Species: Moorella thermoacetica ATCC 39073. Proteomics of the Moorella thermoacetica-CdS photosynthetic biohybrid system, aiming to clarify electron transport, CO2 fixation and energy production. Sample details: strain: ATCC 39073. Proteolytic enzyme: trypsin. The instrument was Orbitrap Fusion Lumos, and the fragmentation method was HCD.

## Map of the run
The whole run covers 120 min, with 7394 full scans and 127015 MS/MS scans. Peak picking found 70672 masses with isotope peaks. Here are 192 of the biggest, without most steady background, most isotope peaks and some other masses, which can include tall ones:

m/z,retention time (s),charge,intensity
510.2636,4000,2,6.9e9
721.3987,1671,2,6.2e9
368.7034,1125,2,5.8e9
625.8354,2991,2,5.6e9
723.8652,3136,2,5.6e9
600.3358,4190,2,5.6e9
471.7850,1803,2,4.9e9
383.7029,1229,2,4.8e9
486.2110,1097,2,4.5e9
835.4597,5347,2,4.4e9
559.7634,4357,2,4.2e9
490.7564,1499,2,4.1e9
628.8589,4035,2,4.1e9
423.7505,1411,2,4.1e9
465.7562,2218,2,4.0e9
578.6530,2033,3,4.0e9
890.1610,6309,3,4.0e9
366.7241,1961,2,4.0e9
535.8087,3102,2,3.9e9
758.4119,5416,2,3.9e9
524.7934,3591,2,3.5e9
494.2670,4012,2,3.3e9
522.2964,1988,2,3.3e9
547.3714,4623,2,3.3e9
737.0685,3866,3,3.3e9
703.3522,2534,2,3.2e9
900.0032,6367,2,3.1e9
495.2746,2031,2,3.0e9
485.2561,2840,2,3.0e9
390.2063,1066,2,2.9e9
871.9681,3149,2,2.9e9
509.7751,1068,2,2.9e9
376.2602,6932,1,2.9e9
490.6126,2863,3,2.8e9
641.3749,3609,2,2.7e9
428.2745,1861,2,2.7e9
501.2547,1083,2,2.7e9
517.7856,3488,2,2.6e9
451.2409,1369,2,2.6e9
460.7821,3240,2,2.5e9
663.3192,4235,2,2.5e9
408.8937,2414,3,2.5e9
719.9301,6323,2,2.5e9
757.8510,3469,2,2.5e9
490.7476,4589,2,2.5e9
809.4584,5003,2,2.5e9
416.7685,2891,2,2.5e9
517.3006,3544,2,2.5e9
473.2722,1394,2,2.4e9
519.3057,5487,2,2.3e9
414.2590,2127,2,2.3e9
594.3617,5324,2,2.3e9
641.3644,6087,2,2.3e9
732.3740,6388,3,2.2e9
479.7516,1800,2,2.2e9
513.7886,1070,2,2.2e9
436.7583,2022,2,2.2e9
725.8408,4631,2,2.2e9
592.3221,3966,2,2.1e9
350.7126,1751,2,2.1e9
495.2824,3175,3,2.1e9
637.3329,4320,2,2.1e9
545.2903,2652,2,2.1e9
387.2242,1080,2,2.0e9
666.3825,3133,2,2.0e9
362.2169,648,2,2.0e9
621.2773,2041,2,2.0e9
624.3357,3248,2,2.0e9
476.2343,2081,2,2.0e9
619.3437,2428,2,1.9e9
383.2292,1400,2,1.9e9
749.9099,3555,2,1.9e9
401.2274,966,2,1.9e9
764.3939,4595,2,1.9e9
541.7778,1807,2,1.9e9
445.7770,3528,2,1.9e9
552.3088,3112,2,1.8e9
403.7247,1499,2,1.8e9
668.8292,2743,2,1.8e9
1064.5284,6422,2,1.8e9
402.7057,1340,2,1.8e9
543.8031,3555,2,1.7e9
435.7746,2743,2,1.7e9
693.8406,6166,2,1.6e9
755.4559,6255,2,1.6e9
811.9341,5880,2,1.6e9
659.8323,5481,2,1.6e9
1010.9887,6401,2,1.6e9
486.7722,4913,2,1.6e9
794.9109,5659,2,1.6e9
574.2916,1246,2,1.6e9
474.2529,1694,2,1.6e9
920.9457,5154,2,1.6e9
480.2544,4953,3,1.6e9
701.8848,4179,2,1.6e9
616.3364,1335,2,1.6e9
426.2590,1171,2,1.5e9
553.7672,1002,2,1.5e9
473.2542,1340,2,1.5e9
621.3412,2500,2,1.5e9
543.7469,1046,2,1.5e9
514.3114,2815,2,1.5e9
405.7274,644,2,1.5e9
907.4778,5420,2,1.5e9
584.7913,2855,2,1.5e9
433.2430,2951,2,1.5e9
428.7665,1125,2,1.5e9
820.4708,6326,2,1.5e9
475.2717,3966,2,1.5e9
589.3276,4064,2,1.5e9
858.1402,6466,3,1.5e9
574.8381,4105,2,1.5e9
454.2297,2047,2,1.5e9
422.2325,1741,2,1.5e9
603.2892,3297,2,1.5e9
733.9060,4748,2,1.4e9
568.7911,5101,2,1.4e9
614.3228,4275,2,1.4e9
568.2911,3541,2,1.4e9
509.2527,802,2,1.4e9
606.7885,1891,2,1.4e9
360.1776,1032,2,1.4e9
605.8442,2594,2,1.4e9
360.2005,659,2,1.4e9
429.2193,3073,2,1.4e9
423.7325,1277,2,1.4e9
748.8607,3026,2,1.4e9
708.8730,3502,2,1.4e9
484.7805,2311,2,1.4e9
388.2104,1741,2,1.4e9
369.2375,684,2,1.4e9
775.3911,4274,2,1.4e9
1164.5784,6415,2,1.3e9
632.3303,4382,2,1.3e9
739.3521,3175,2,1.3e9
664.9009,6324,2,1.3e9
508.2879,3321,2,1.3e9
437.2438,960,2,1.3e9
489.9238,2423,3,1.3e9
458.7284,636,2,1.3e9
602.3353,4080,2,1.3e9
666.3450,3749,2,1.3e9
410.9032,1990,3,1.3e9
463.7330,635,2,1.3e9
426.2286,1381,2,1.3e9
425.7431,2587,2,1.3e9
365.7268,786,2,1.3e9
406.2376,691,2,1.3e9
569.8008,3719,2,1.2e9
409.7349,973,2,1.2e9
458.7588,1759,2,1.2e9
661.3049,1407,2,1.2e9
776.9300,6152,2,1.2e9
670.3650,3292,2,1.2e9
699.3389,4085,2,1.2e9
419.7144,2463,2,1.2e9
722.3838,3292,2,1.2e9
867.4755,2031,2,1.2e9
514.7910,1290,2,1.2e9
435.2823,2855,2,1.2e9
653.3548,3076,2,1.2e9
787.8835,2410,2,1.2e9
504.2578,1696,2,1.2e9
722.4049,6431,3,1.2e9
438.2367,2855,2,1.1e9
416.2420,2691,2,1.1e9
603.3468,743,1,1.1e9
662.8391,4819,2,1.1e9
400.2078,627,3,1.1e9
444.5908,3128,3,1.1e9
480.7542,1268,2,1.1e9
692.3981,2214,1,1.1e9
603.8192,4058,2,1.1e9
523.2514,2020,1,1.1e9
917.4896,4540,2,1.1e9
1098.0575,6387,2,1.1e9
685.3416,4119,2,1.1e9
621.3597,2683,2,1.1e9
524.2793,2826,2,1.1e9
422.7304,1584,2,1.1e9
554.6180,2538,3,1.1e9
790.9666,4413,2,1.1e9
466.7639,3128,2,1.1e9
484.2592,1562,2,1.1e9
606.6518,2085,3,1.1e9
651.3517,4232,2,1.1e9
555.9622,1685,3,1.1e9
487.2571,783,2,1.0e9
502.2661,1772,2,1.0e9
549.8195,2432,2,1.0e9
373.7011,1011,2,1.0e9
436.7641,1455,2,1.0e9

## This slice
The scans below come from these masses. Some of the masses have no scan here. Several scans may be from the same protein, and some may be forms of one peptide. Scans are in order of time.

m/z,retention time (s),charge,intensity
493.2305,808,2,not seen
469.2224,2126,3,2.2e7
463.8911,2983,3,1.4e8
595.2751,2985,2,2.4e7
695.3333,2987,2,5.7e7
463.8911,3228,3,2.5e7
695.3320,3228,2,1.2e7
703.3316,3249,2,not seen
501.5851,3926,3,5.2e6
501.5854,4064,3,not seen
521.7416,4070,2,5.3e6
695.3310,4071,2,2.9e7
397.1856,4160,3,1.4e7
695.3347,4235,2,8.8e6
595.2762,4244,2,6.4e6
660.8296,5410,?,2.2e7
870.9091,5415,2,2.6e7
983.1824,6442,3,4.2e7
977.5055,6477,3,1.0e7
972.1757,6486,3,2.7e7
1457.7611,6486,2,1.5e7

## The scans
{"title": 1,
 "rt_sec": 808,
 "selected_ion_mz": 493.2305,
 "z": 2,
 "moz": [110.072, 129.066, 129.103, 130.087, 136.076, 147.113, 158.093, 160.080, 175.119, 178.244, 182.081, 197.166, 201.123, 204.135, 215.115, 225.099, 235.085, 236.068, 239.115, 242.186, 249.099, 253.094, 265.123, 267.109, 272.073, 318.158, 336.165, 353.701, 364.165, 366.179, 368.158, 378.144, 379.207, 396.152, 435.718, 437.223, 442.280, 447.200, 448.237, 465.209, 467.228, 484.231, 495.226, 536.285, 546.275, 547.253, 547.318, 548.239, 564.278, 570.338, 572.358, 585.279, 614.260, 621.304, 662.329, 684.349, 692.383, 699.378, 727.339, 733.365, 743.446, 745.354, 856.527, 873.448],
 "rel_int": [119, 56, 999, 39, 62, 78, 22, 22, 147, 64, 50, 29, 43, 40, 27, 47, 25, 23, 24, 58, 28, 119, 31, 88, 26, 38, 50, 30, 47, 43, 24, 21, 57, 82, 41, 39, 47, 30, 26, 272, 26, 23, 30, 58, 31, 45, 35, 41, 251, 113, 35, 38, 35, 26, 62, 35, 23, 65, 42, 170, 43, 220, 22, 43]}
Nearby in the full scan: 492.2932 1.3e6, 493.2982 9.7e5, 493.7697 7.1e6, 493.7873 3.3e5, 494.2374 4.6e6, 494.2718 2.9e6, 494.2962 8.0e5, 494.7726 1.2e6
Proposed sequence: DHADVMAAR (99%)
Interpreted peaks:
ion	m/z
Imm-H	110.072
y1-NH3	158.093
y1	175.119
a2	225.099
b2-H2O	235.085
b2	253.094
y8++	435.718
y4	448.237
prec-H2O++	484.231
y6	662.329
y7	733.365

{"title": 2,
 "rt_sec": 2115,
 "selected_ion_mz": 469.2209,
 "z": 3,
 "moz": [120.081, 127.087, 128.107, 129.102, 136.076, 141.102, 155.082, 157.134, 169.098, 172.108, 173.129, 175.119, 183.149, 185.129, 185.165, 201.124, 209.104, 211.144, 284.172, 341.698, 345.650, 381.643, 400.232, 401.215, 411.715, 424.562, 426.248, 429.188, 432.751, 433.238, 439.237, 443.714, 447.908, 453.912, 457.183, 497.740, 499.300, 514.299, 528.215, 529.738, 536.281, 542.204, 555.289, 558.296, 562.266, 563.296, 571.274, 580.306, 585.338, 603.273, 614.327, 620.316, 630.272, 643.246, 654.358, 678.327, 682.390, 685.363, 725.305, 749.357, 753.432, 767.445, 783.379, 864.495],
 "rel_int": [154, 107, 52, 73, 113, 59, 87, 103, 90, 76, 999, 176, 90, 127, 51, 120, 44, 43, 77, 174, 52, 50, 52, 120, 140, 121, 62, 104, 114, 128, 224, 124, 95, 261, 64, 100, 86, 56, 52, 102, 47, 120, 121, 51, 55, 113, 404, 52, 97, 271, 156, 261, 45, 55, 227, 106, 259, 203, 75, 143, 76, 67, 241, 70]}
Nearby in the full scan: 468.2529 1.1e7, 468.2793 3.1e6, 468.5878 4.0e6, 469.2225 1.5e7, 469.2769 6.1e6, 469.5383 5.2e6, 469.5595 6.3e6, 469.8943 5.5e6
Proposed sequence: SIFGDHADVM(ox)AAR (99%)
Interpreted peaks:
ion	m/z
Imm-F	120.081
a2	173.129
y1	175.119
b2	201.124
y4-CH4SO	400.232
y8-CH4SO++	411.715
y8++	443.714
internal-FGDH	457.183
y10-CH4SO++	497.740
y5-CH4SO	499.300
y10++	529.738
y5	563.296
y11-CH4SO++	571.274
y11++	603.273
y6-CH4SO	614.327
y6	678.327
y7-CH4SO	685.363
y7	749.357

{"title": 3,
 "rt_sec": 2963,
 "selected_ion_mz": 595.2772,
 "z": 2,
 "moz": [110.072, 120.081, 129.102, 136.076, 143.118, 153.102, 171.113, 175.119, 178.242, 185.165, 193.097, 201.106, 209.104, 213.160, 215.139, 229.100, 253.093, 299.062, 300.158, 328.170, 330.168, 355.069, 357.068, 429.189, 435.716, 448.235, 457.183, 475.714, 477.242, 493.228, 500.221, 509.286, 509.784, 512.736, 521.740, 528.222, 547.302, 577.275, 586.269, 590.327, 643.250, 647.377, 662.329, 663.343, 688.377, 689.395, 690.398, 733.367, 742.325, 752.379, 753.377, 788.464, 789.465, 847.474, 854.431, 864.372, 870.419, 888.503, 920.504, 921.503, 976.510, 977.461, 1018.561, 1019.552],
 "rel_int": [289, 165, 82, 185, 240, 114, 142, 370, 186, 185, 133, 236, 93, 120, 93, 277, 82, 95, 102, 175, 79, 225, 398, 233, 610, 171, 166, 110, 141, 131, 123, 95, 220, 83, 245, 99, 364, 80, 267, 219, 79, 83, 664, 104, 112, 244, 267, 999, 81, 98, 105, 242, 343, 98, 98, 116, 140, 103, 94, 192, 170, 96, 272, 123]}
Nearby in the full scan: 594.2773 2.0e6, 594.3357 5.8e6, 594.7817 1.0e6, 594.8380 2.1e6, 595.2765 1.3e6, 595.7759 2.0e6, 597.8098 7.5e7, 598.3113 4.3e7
Against scan 1, the neutral mass is about 204.09 Da heavier. Shared peaks include scan 1's y1, y4, y6, y7 and y8++. Shifted by that mass: scan 1's b2 to 457.183 (b4 here).
Proposed sequence: FGDHADVMAAR (99%)
Interpreted peaks:
ion	m/z
Imm-H	110.072
Imm-F	120.081
y1	175.119
a4	429.189
y8++	435.716
y4	448.235
b4	457.183
y9++	493.228
y10-H2O++	512.736
y10++	521.740
b5	528.222
y5	547.302
prec-H2O++	586.269
b6	643.250
y6	662.329
y7	733.367
y8	870.419

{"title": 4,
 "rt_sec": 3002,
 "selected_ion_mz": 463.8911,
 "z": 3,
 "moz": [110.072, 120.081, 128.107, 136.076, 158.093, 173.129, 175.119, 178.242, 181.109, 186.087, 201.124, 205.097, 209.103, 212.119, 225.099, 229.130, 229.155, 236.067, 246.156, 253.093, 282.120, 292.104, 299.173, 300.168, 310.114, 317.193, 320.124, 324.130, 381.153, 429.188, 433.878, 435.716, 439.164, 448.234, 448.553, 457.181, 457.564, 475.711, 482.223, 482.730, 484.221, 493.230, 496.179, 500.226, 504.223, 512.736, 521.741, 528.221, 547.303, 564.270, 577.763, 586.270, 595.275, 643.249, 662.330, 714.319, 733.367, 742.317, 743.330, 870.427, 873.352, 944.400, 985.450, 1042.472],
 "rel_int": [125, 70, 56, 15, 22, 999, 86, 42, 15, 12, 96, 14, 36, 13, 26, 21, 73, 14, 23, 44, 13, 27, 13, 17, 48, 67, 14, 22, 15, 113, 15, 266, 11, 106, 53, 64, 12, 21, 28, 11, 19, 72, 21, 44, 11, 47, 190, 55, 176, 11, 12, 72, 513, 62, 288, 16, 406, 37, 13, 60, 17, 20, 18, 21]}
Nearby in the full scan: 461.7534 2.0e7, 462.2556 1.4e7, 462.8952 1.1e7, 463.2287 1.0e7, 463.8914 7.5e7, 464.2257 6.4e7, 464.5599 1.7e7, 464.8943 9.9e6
Relative to scan 2, this peptide measures about 15.99 Da lighter. Recurring here: that scan's b2 and y1. Shifted by that mass, divided by the ion's charge: scan 2's y5 to 547.303, y6 to 662.330, y7 to 733.367, y8++ to 435.716, y10++ to 521.741.
Proposed sequence: SIFGDHADVMAAR (99%)
Interpreted peaks:
ion	m/z
Imm-H	110.072
Imm-F	120.081
y1-NH3	158.093
a2	173.129
y1	175.119
internal-HA-CO	181.109
b2	201.124
internal-FG	205.097
internal-HA	209.103
internal-DH-CO	225.099
y2-NH3	229.130
y2	246.156
internal-DH	253.093
y3-NH3	300.168
internal-GDH	310.114
y3	317.193
internal-FGD	320.124
internal-DHA	324.130
internal-GDHA	381.153
y8++	435.716
y4	448.234
internal-FGDH	457.181
y9-H2O++	484.221
y9++	493.230
y10-H2O++	512.736
y10++	521.741
y5	547.303
y11-H2O++	586.270
y11++	595.275
y6	662.330
y7	733.367
y8	870.427
y9	985.450
y10	1042.472

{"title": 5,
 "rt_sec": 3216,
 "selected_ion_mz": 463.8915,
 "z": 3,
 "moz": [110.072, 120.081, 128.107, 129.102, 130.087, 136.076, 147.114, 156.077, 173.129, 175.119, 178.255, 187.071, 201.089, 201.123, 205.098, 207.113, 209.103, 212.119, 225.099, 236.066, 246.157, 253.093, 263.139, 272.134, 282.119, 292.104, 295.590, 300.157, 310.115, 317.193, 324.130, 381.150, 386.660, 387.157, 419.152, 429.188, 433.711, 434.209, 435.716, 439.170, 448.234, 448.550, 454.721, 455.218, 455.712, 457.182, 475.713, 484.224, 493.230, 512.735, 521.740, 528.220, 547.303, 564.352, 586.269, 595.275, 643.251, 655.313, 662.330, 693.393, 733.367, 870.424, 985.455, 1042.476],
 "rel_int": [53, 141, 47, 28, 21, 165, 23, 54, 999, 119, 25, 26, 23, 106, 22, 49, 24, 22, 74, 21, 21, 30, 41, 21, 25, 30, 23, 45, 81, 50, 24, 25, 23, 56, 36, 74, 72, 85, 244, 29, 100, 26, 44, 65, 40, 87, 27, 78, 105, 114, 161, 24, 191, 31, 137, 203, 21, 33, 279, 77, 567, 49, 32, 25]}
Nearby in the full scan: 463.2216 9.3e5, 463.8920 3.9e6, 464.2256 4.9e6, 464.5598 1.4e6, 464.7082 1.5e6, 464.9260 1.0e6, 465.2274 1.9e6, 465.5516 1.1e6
Same precursor as scan 4, but 4 min later. Recurring here: scan 4's y7, y8, y8++, y9, y9++, y10, y10++ and y11++.
Proposed sequence: SIFGDHADVMAAR (99%)
Interpreted peaks:
ion	m/z
Imm-H	110.072
Imm-F	120.081
a2	173.129
y1	175.119
internal-AD	187.071
b2	201.123
internal-FG	205.098
internal-HA	209.103
internal-DH-CO	225.099
y2	246.157
internal-DH	253.093
internal-GDH	310.115
y3	317.193
internal-DHA	324.130
internal-GDHA	381.150
y8++	435.716
y4	448.234
internal-FGDH	457.182
y9-H2O++	484.224
y9++	493.230
y10-H2O++	512.735
y10++	521.740
y5	547.303
y11-H2O++	586.269
y11++	595.275
y6	662.330
y7	733.367
y8	870.424
y9	985.455
y10	1042.476

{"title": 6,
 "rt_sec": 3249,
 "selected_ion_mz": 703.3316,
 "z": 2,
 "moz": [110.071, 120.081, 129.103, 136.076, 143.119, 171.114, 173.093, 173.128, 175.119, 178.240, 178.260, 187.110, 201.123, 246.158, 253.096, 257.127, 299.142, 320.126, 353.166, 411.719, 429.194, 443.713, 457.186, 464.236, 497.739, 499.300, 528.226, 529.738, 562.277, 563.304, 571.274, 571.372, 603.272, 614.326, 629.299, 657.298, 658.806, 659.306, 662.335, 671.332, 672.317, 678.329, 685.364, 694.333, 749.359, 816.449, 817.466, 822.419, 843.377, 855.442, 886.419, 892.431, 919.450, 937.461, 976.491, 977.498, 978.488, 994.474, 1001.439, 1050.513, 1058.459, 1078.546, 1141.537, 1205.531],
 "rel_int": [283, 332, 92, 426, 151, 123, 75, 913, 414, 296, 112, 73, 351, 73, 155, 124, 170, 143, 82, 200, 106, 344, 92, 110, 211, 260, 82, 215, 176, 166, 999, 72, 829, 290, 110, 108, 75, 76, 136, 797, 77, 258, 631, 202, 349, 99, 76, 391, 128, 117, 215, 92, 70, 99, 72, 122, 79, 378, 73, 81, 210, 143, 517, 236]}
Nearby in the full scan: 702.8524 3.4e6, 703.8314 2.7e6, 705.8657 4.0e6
The same neutral mass as scan 2, at another charge, but 19 min later. Shared peaks include that scan's b2, y1, y5, y6, y7, y8++, y10++ and y11++.
Proposed sequence: SIFGDHADVM(ox)AAR (99%)
Interpreted peaks:
ion	m/z
Imm-H	110.071
Imm-F	120.081
a2	173.128
y1	175.119
b2	201.123
y2	246.158
internal-FGD	320.126
y8++	443.713
internal-FGDH	457.186
y4	464.236
y10-CH4SO++	497.739
y5-CH4SO	499.300
y10++	529.738
y5	563.304
y11-CH4SO++	571.274
y11++	603.272
y6-CH4SO	614.326
a6	629.299
b6	657.298
prec-CH4SO++	671.332
y6	678.329
y7-CH4SO	685.364
prec-H2O++	694.333
y7	749.359
y8-CH4SO	822.419
b8	843.377
y8	886.419
y10-CH4SO	994.474
y9	1001.439
y10	1058.459
y11-CH4SO	1141.537
y11	1205.531

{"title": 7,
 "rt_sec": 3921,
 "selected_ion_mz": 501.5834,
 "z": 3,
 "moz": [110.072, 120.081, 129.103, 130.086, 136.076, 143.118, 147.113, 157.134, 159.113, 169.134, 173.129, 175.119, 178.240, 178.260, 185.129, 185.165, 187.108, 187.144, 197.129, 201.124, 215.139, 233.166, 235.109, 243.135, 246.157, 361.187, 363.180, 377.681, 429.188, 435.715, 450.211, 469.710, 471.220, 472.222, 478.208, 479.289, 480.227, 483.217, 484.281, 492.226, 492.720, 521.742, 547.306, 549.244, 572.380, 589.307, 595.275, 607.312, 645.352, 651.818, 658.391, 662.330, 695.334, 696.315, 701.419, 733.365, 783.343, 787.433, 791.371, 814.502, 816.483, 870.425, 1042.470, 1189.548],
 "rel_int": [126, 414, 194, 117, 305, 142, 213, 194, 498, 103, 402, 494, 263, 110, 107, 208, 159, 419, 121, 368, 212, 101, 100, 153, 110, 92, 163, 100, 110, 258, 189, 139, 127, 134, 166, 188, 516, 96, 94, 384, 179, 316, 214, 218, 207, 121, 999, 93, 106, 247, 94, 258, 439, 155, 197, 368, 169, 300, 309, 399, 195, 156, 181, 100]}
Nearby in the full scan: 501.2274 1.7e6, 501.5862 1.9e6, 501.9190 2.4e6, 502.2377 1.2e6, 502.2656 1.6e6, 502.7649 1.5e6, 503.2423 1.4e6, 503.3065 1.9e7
Compared with scan 5, this peptide measures about 113.08 Da heavier. Shared peaks include scan 5's y5, y6, y7, y8, y8++, y10, y10++ and y11++.
Proposed sequence: LSIFGDHADVMAAR (99%)
Interpreted peaks:
ion	m/z
Imm-H	110.072
Imm-F	120.081
a2	173.129
y1	175.119
b2	201.124
y2	246.157
y8++	435.715
y10++	521.742
y5	547.306
y11++	595.275
y12++	651.818
y6	662.330
y13++	695.334
y7	733.365
y8	870.425
y10	1042.470
y11	1189.548

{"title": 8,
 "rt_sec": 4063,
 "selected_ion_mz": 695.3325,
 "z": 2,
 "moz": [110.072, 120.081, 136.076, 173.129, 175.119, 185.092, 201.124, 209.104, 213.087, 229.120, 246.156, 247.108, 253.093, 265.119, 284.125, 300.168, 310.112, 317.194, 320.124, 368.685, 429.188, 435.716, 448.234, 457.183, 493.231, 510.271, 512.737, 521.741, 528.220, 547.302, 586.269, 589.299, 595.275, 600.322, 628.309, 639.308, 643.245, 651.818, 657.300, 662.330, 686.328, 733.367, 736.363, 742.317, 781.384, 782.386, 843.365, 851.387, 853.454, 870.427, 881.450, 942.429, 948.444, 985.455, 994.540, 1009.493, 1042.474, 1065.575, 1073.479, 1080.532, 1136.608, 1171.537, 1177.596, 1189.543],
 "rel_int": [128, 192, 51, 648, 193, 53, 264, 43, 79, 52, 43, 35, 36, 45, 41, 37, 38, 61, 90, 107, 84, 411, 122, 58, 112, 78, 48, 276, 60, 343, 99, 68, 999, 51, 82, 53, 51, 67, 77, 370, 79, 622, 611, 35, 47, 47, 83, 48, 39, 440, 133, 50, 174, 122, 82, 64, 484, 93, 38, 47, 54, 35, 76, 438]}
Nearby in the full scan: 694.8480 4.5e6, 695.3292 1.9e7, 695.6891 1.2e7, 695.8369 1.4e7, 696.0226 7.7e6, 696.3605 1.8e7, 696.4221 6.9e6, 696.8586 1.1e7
The same neutral mass as scan 4, at another charge, but 18 min later. The peaks in common include scan 4's y7, y8, y8++, y9, y9++, y10, y10++ and y11++.
Proposed sequence: SIFGDHADVMAAR (99%)
Interpreted peaks:
ion	m/z
Imm-H	110.072
Imm-F	120.081
a2	173.129
y1	175.119
b2	201.124
internal-HA	209.104
y2	246.156
internal-DH	253.093
y3-NH3	300.168
internal-GDH	310.112
y3	317.194
internal-FGD	320.124
y8++	435.716
y4	448.234
internal-FGDH	457.183
y9++	493.231
y10-H2O++	512.737
y10++	521.741
y5	547.302
y11-H2O++	586.269
y11++	595.275
y12++	651.818
b6	657.300
y6	662.330
prec-H2O++	686.328
y7	733.367
b8	843.365
y8	870.427
b9	942.429
y9	985.455
y10	1042.474
b10	1073.479
y11-H2O	1171.537
y11	1189.543

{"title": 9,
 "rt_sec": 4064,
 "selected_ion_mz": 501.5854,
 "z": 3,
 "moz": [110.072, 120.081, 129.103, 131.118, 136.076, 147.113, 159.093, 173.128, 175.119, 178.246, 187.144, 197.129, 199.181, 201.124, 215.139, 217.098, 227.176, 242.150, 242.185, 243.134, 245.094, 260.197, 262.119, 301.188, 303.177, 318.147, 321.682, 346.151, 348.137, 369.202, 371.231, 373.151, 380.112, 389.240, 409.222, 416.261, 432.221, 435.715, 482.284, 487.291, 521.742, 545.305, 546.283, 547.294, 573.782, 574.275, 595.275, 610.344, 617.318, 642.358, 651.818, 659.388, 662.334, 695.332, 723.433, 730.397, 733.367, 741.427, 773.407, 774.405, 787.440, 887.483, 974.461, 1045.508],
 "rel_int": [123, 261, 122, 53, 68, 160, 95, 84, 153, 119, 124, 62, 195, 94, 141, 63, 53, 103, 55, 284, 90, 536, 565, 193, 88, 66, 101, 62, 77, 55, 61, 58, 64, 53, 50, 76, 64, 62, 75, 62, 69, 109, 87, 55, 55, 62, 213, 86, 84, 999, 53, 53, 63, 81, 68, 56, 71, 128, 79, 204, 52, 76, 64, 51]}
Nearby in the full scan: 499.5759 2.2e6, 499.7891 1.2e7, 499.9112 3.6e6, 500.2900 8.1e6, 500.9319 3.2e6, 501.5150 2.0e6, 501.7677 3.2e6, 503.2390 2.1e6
Same precursor as scan 7, but 2 min later. Shared peaks include that scan's y1, y6, y7, y8++, y10++, y11++, y12++ and y13++.
Proposed sequence: LSIFGDHADVMAAR (99%)
Interpreted peaks:
ion	m/z
Imm-H	110.072
Imm-F	120.081
a2	173.128
y1	175.119
b2	201.124
y8++	435.715
y10++	521.742
y11++	595.275
y12++	651.818
y6	662.334
y13++	695.332
y7	733.367

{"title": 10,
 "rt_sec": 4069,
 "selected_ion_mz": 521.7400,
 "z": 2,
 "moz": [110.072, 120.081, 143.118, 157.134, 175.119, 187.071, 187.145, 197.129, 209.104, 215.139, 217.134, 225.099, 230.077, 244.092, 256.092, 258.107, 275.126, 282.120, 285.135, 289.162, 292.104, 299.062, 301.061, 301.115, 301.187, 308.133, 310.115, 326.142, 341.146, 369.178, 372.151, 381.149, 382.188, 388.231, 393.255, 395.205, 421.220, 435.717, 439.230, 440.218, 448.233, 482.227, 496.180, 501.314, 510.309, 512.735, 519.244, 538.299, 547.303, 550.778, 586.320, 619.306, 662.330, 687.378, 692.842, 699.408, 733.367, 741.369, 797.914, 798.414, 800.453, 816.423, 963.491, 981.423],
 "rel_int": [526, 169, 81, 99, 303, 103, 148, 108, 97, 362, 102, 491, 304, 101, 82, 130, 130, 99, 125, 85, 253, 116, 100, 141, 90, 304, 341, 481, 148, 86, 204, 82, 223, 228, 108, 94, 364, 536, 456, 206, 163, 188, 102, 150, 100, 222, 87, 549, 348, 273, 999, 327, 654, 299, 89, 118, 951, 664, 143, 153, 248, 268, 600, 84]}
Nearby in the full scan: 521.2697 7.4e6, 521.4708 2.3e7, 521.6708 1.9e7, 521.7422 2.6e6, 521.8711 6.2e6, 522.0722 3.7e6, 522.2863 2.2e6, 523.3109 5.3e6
Relative to scan 1, the neutral mass is about 57.02 Da heavier. Recurring here: that scan's y1, y4, y6, y7 and y8++. Shifted by that mass: that scan's b2 to 310.115 (b3 here).
Proposed sequence: GDHADVMAAR (99%)
Interpreted peaks:
ion	m/z
Imm-H	110.072
y1	175.119
a3	282.120
b3-H2O	292.104
b3	310.115
b4	381.149
y8++	435.717
y4	448.233
b5	496.180
prec-H2O++	512.735
y5	547.303
y6	662.330
y7	733.367

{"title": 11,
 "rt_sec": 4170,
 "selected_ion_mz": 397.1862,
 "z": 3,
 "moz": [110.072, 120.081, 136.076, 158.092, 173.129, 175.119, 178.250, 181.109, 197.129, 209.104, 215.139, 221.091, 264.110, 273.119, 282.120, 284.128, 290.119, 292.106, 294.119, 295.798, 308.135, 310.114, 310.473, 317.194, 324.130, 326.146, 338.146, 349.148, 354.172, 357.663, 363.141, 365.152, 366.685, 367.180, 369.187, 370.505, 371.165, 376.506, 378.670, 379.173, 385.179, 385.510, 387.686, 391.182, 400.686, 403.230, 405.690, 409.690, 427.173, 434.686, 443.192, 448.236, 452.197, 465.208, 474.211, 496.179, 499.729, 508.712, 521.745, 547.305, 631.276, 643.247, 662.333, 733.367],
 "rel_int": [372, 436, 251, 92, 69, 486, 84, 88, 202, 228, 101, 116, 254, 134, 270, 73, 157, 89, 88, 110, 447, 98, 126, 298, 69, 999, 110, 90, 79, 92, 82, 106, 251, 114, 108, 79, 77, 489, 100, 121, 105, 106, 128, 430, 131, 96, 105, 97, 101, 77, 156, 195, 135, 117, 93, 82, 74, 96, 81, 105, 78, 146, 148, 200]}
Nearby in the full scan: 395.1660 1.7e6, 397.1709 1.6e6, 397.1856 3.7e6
Same neutral mass as scan 3, at another charge, but 20 min later. Shared peaks include that scan's b6, y1, y4, y5, y6, y7 and y10++.
Proposed sequence: FGDHADVMAAR (99%)
Interpreted peaks:
ion	m/z
Imm-H	110.072
Imm-F	120.081
y1-NH3	158.092
y1	175.119
internal-GDH	310.114
y3	317.194
internal-DHA	324.130
y7++	367.180
prec-H2O+++	391.182
y4	448.236
y10++	521.745
y5	547.305
b6	643.247
y6	662.333
y7	733.367

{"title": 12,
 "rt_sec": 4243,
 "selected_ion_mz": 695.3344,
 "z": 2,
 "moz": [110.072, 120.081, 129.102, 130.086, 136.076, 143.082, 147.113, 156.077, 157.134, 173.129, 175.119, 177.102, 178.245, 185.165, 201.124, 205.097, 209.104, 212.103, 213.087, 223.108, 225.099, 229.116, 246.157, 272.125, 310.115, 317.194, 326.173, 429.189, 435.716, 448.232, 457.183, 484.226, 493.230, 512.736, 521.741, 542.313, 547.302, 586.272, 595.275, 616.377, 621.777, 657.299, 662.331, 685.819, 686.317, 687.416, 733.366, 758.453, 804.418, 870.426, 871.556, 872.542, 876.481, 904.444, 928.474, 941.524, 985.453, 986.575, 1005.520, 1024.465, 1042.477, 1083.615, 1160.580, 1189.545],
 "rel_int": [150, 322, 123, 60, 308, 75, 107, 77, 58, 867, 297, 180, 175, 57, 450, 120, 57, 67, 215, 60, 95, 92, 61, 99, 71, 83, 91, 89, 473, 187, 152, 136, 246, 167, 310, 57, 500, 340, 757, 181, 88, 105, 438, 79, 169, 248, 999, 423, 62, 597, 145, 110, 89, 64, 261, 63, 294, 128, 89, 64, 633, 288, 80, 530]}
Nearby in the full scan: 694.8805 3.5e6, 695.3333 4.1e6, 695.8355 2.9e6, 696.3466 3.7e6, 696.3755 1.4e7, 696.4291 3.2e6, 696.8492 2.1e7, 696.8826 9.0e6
Same neutral mass as scan 5, at another charge, but 17 min later. Recurring here: that scan's y7, y8, y8++, y9, y9++, y10, y10++ and y11++.
Proposed sequence: SIFGDHADVMAAR (99%)
Interpreted peaks:
ion	m/z
Imm-H	110.072
Imm-F	120.081
internal-AA	143.082
a2	173.129
y1	175.119
internal-FG-CO	177.102
b2	201.124
internal-FG	205.097
internal-HA	209.104
y2	246.157
internal-GDH	310.115
y3	317.194
y8++	435.716
y4	448.232
internal-FGDH	457.183
y9-H2O++	484.226
y9++	493.230
y10-H2O++	512.736
y10++	521.741
y5	547.302
y11-H2O++	586.272
y11++	595.275
b6	657.299
y6	662.331
y7	733.366
y8	870.426
y9	985.453
y10-H2O	1024.465
y10	1042.477
y11	1189.545

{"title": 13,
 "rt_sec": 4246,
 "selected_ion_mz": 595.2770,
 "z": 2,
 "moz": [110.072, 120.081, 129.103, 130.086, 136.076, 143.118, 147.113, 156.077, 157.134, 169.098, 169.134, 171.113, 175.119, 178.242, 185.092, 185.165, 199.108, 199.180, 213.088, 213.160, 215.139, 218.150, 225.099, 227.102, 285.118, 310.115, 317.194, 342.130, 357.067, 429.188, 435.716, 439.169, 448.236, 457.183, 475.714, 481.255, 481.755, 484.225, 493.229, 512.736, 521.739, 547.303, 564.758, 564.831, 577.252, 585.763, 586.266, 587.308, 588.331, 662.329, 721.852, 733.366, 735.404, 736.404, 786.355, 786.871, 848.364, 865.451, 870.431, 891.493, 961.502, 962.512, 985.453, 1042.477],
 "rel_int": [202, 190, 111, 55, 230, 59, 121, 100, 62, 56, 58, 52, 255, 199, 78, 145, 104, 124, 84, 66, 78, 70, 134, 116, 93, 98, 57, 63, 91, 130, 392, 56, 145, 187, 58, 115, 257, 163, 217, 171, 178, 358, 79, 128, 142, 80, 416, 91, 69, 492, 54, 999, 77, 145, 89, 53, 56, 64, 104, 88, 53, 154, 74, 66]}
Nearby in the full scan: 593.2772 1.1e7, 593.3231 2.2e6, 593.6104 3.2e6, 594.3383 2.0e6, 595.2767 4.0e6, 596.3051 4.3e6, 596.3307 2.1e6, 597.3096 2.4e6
Same precursor as scan 3, but 21 min later. Recurring here: that scan's y4, y5, y6, y7, y8, y8++, y9++ and y10++.
Proposed sequence: FGDHADVMAAR (99%)
Interpreted peaks:
ion	m/z
Imm-H	110.072
Imm-F	120.081
y1	175.119
internal-GDH	310.115
y3	317.194
a4	429.188
y8++	435.716
b4-H2O	439.169
y4	448.236
b4	457.183
y9-H2O++	484.225
y9++	493.229
y10-H2O++	512.736
y10++	521.739
y5	547.303
prec-H2O++	586.266
y6	662.329
y7	733.366
y8	870.431
y9	985.453
y10	1042.477

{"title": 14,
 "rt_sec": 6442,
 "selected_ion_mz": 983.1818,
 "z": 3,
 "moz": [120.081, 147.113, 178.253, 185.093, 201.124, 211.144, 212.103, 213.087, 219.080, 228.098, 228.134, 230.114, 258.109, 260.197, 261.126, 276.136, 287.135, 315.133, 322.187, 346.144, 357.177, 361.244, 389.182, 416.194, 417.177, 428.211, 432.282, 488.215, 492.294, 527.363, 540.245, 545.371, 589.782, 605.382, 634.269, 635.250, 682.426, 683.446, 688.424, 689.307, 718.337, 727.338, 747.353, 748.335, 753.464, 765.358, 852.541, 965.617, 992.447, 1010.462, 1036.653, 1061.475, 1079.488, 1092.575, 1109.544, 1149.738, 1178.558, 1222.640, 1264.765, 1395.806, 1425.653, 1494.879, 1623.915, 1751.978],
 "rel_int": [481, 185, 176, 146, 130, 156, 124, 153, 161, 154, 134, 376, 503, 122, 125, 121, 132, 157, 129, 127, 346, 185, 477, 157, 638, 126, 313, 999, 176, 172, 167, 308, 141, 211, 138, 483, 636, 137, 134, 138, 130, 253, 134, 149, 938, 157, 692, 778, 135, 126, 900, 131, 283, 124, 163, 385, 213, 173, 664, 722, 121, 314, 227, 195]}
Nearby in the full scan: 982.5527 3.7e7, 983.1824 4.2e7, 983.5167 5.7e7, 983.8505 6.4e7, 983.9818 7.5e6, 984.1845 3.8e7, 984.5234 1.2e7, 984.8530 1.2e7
Proposed sequence: QTGFAM(ox)LSSASVQEVMDLALVAHLATLK (99%)
Interpreted peaks:
ion	m/z
Imm-F	120.081
y1	147.113
internal-LS	201.124
b2-H2O	212.103
b2-NH3	213.087
internal-AM(ox)	219.080
internal-VQ	228.134
b2	230.114
internal-QE	258.109
y2	260.197
internal-M(ox)L	261.126
internal-GFA	276.136
b3	287.135
internal-AHL	322.187
internal-VMD	346.144
internal-VQE	357.177
y3	361.244
b4-H2O	416.194
b4-NH3	417.177
y4	432.282
b5-NH3	488.215
y5	545.371
b6-H2O	634.269
b6-NH3	635.250
y6	682.426
b7-H2O	747.353
b7-NH3	748.335
y7	753.464
b7	765.358
y9	965.617
b10-H2O	992.447
b10	1010.462
y10	1036.653
b11-H2O	1079.488
y11	1149.738
b12-H2O	1178.558
y12	1264.765
y13	1395.806
y14	1494.879
y15	1623.915
y16	1751.978

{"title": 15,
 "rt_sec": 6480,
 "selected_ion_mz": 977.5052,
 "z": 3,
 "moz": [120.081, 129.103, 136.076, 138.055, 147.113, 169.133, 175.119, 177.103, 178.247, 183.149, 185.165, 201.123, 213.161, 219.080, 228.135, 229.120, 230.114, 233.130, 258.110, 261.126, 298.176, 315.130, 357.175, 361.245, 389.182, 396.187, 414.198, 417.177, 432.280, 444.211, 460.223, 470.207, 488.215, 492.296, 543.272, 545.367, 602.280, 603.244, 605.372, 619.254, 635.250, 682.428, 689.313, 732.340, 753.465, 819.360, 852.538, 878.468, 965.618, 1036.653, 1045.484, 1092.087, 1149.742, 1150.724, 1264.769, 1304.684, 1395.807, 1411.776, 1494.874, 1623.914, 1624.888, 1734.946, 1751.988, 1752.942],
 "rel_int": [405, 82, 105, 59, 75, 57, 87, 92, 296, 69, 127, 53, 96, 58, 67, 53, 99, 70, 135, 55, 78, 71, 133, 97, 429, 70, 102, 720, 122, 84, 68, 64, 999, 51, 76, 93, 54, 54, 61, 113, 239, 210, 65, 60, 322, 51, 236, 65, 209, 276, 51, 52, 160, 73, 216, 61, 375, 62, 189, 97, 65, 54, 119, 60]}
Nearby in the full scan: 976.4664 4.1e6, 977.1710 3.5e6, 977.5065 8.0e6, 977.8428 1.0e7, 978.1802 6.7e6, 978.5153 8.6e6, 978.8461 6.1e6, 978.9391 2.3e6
Against scan 14, this peptide measures about 17.03 Da lighter. Shared peaks include that scan's y9, y10, y11, y12, y13, y14, y15 and y16.
Proposed sequence: (pyro)-QTGFAM(ox)LSSASVQEVMDLALVAHLATLK (99%)
Interpreted peaks:
ion	m/z
Imm-F	120.081
y1-H2O	129.103
y1	147.113
internal-LV-CO	185.165
internal-LS	201.123
internal-LV	213.161
internal-AM(ox)	219.080
internal-VQ	228.135
internal-EV	229.120
internal-QE-CO	230.114
internal-QE	258.110
internal-M(ox)L	261.126
internal-VQE	357.175
y3	361.245
a4	389.182
b4	417.177
y4	432.280
internal-SVQE	444.211
a5	460.223
b5-H2O	470.207
b5	488.215
y5	545.367
b6	635.250
y6	682.428
y7	753.465
y8	852.538
y9	965.618
y10	1036.653
y21++	1092.087
y11	1149.742
y12	1264.769
y13	1395.807
y14	1494.874
y15	1623.914
y16-NH3	1734.946
y16	1751.988

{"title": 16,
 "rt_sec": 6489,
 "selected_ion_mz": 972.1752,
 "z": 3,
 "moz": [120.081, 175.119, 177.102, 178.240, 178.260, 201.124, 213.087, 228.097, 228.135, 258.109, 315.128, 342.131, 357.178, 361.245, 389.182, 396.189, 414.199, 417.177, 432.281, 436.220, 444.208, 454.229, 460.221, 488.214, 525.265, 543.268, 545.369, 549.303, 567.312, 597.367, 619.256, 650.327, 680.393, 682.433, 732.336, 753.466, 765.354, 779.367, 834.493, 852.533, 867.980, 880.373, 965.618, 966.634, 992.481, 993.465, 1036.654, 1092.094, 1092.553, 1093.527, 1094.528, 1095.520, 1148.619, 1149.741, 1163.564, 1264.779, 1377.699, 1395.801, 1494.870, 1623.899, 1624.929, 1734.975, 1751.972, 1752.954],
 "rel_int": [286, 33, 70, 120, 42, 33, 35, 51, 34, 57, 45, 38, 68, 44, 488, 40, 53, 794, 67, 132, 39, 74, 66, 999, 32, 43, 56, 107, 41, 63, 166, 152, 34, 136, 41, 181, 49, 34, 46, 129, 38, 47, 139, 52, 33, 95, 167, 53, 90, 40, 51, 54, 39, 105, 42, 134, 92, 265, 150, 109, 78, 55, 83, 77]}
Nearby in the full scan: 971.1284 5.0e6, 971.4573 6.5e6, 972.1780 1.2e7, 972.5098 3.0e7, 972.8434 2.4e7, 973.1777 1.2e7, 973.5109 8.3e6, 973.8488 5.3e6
Relative to scan 15, the neutral mass is about 15.99 Da lighter. Recurring here: that scan's y10, y11, y12, y13, y14, y15, y16 and y21++. Moved by the same mass: that scan's b6 to 619.256.
Proposed sequence: (pyro)-QTGFAMLSSASVQEVMDLALVAHLATLK (99%)
Interpreted peaks:
ion	m/z
Imm-F	120.081
internal-LS	201.124
b2	213.087
internal-VQ	228.135
internal-QE	258.109
internal-VQE	357.178
y3	361.245
a4	389.182
b4	417.177
y4	432.281
internal-SVQE	444.208
a5	460.221
b5	488.214
y5	545.369
b6	619.256
y6	682.433
b7	732.336
y7	753.466
y8	852.533
y16-NH3++	867.980
y9	965.618
y10	1036.654
y21++	1092.094
y22++	1148.619
y11	1149.741
y12	1264.779
y13	1395.801
y14	1494.870
y15	1623.899
y16-NH3	1734.975
y16	1751.972
Probably co-isolated: DPEVDAFMHEALFTTLTNVDFDLNR (3+, m/z 970.79): y1 175.119, b3 342.131, y6 779.367, y8 992.481, y9 1093.527

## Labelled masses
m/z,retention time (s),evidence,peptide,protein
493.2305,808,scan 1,DHADVMAAR,Moth_0064
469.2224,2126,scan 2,SIFGDHADVM(ox)AAR,Moth_0064
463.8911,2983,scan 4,SIFGDHADVMAAR,Moth_0064
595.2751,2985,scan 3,FGDHADVMAAR,Moth_0064
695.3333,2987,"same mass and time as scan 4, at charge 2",SIFGDHADVMAAR,Moth_0064
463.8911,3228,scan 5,SIFGDHADVMAAR,Moth_0064
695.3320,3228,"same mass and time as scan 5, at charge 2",SIFGDHADVMAAR,Moth_0064
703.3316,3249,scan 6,SIFGDHADVM(ox)AAR,Moth_0064
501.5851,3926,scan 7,LSIFGDHADVMAAR,Moth_0064
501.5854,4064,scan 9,LSIFGDHADVMAAR,Moth_0064
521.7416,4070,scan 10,GDHADVMAAR,Moth_0064
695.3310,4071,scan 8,SIFGDHADVMAAR,Moth_0064
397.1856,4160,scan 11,FGDHADVMAAR,Moth_0064
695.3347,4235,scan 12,SIFGDHADVMAAR,Moth_0064
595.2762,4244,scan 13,FGDHADVMAAR,Moth_0064
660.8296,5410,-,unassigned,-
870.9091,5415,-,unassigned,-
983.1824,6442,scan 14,QTGFAM(ox)LSSASVQEVMDLALVAHLATLK,Moth_0064
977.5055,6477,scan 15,(pyro)-QTGFAM(ox)LSSASVQEVMDLALVAHLATLK,Moth_0064
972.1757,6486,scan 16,(pyro)-QTGFAMLSSASVQEVMDLALVAHLATLK,Moth_0064
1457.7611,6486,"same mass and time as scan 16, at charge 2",(pyro)-QTGFAMLSSASVQEVMDLALVAHLATLK,Moth_0064

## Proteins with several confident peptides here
- Scans 1, 2, 3, 4, 5, 6, 7, 8, 9, 10, 11, 12, 13, 14, 15 and 16: 6 peptides of Pyruvate:ferredoxin oxidoreductase (Moth_0064, Q2RMD6). These scans cover residues 119-160 of its 1171 residues.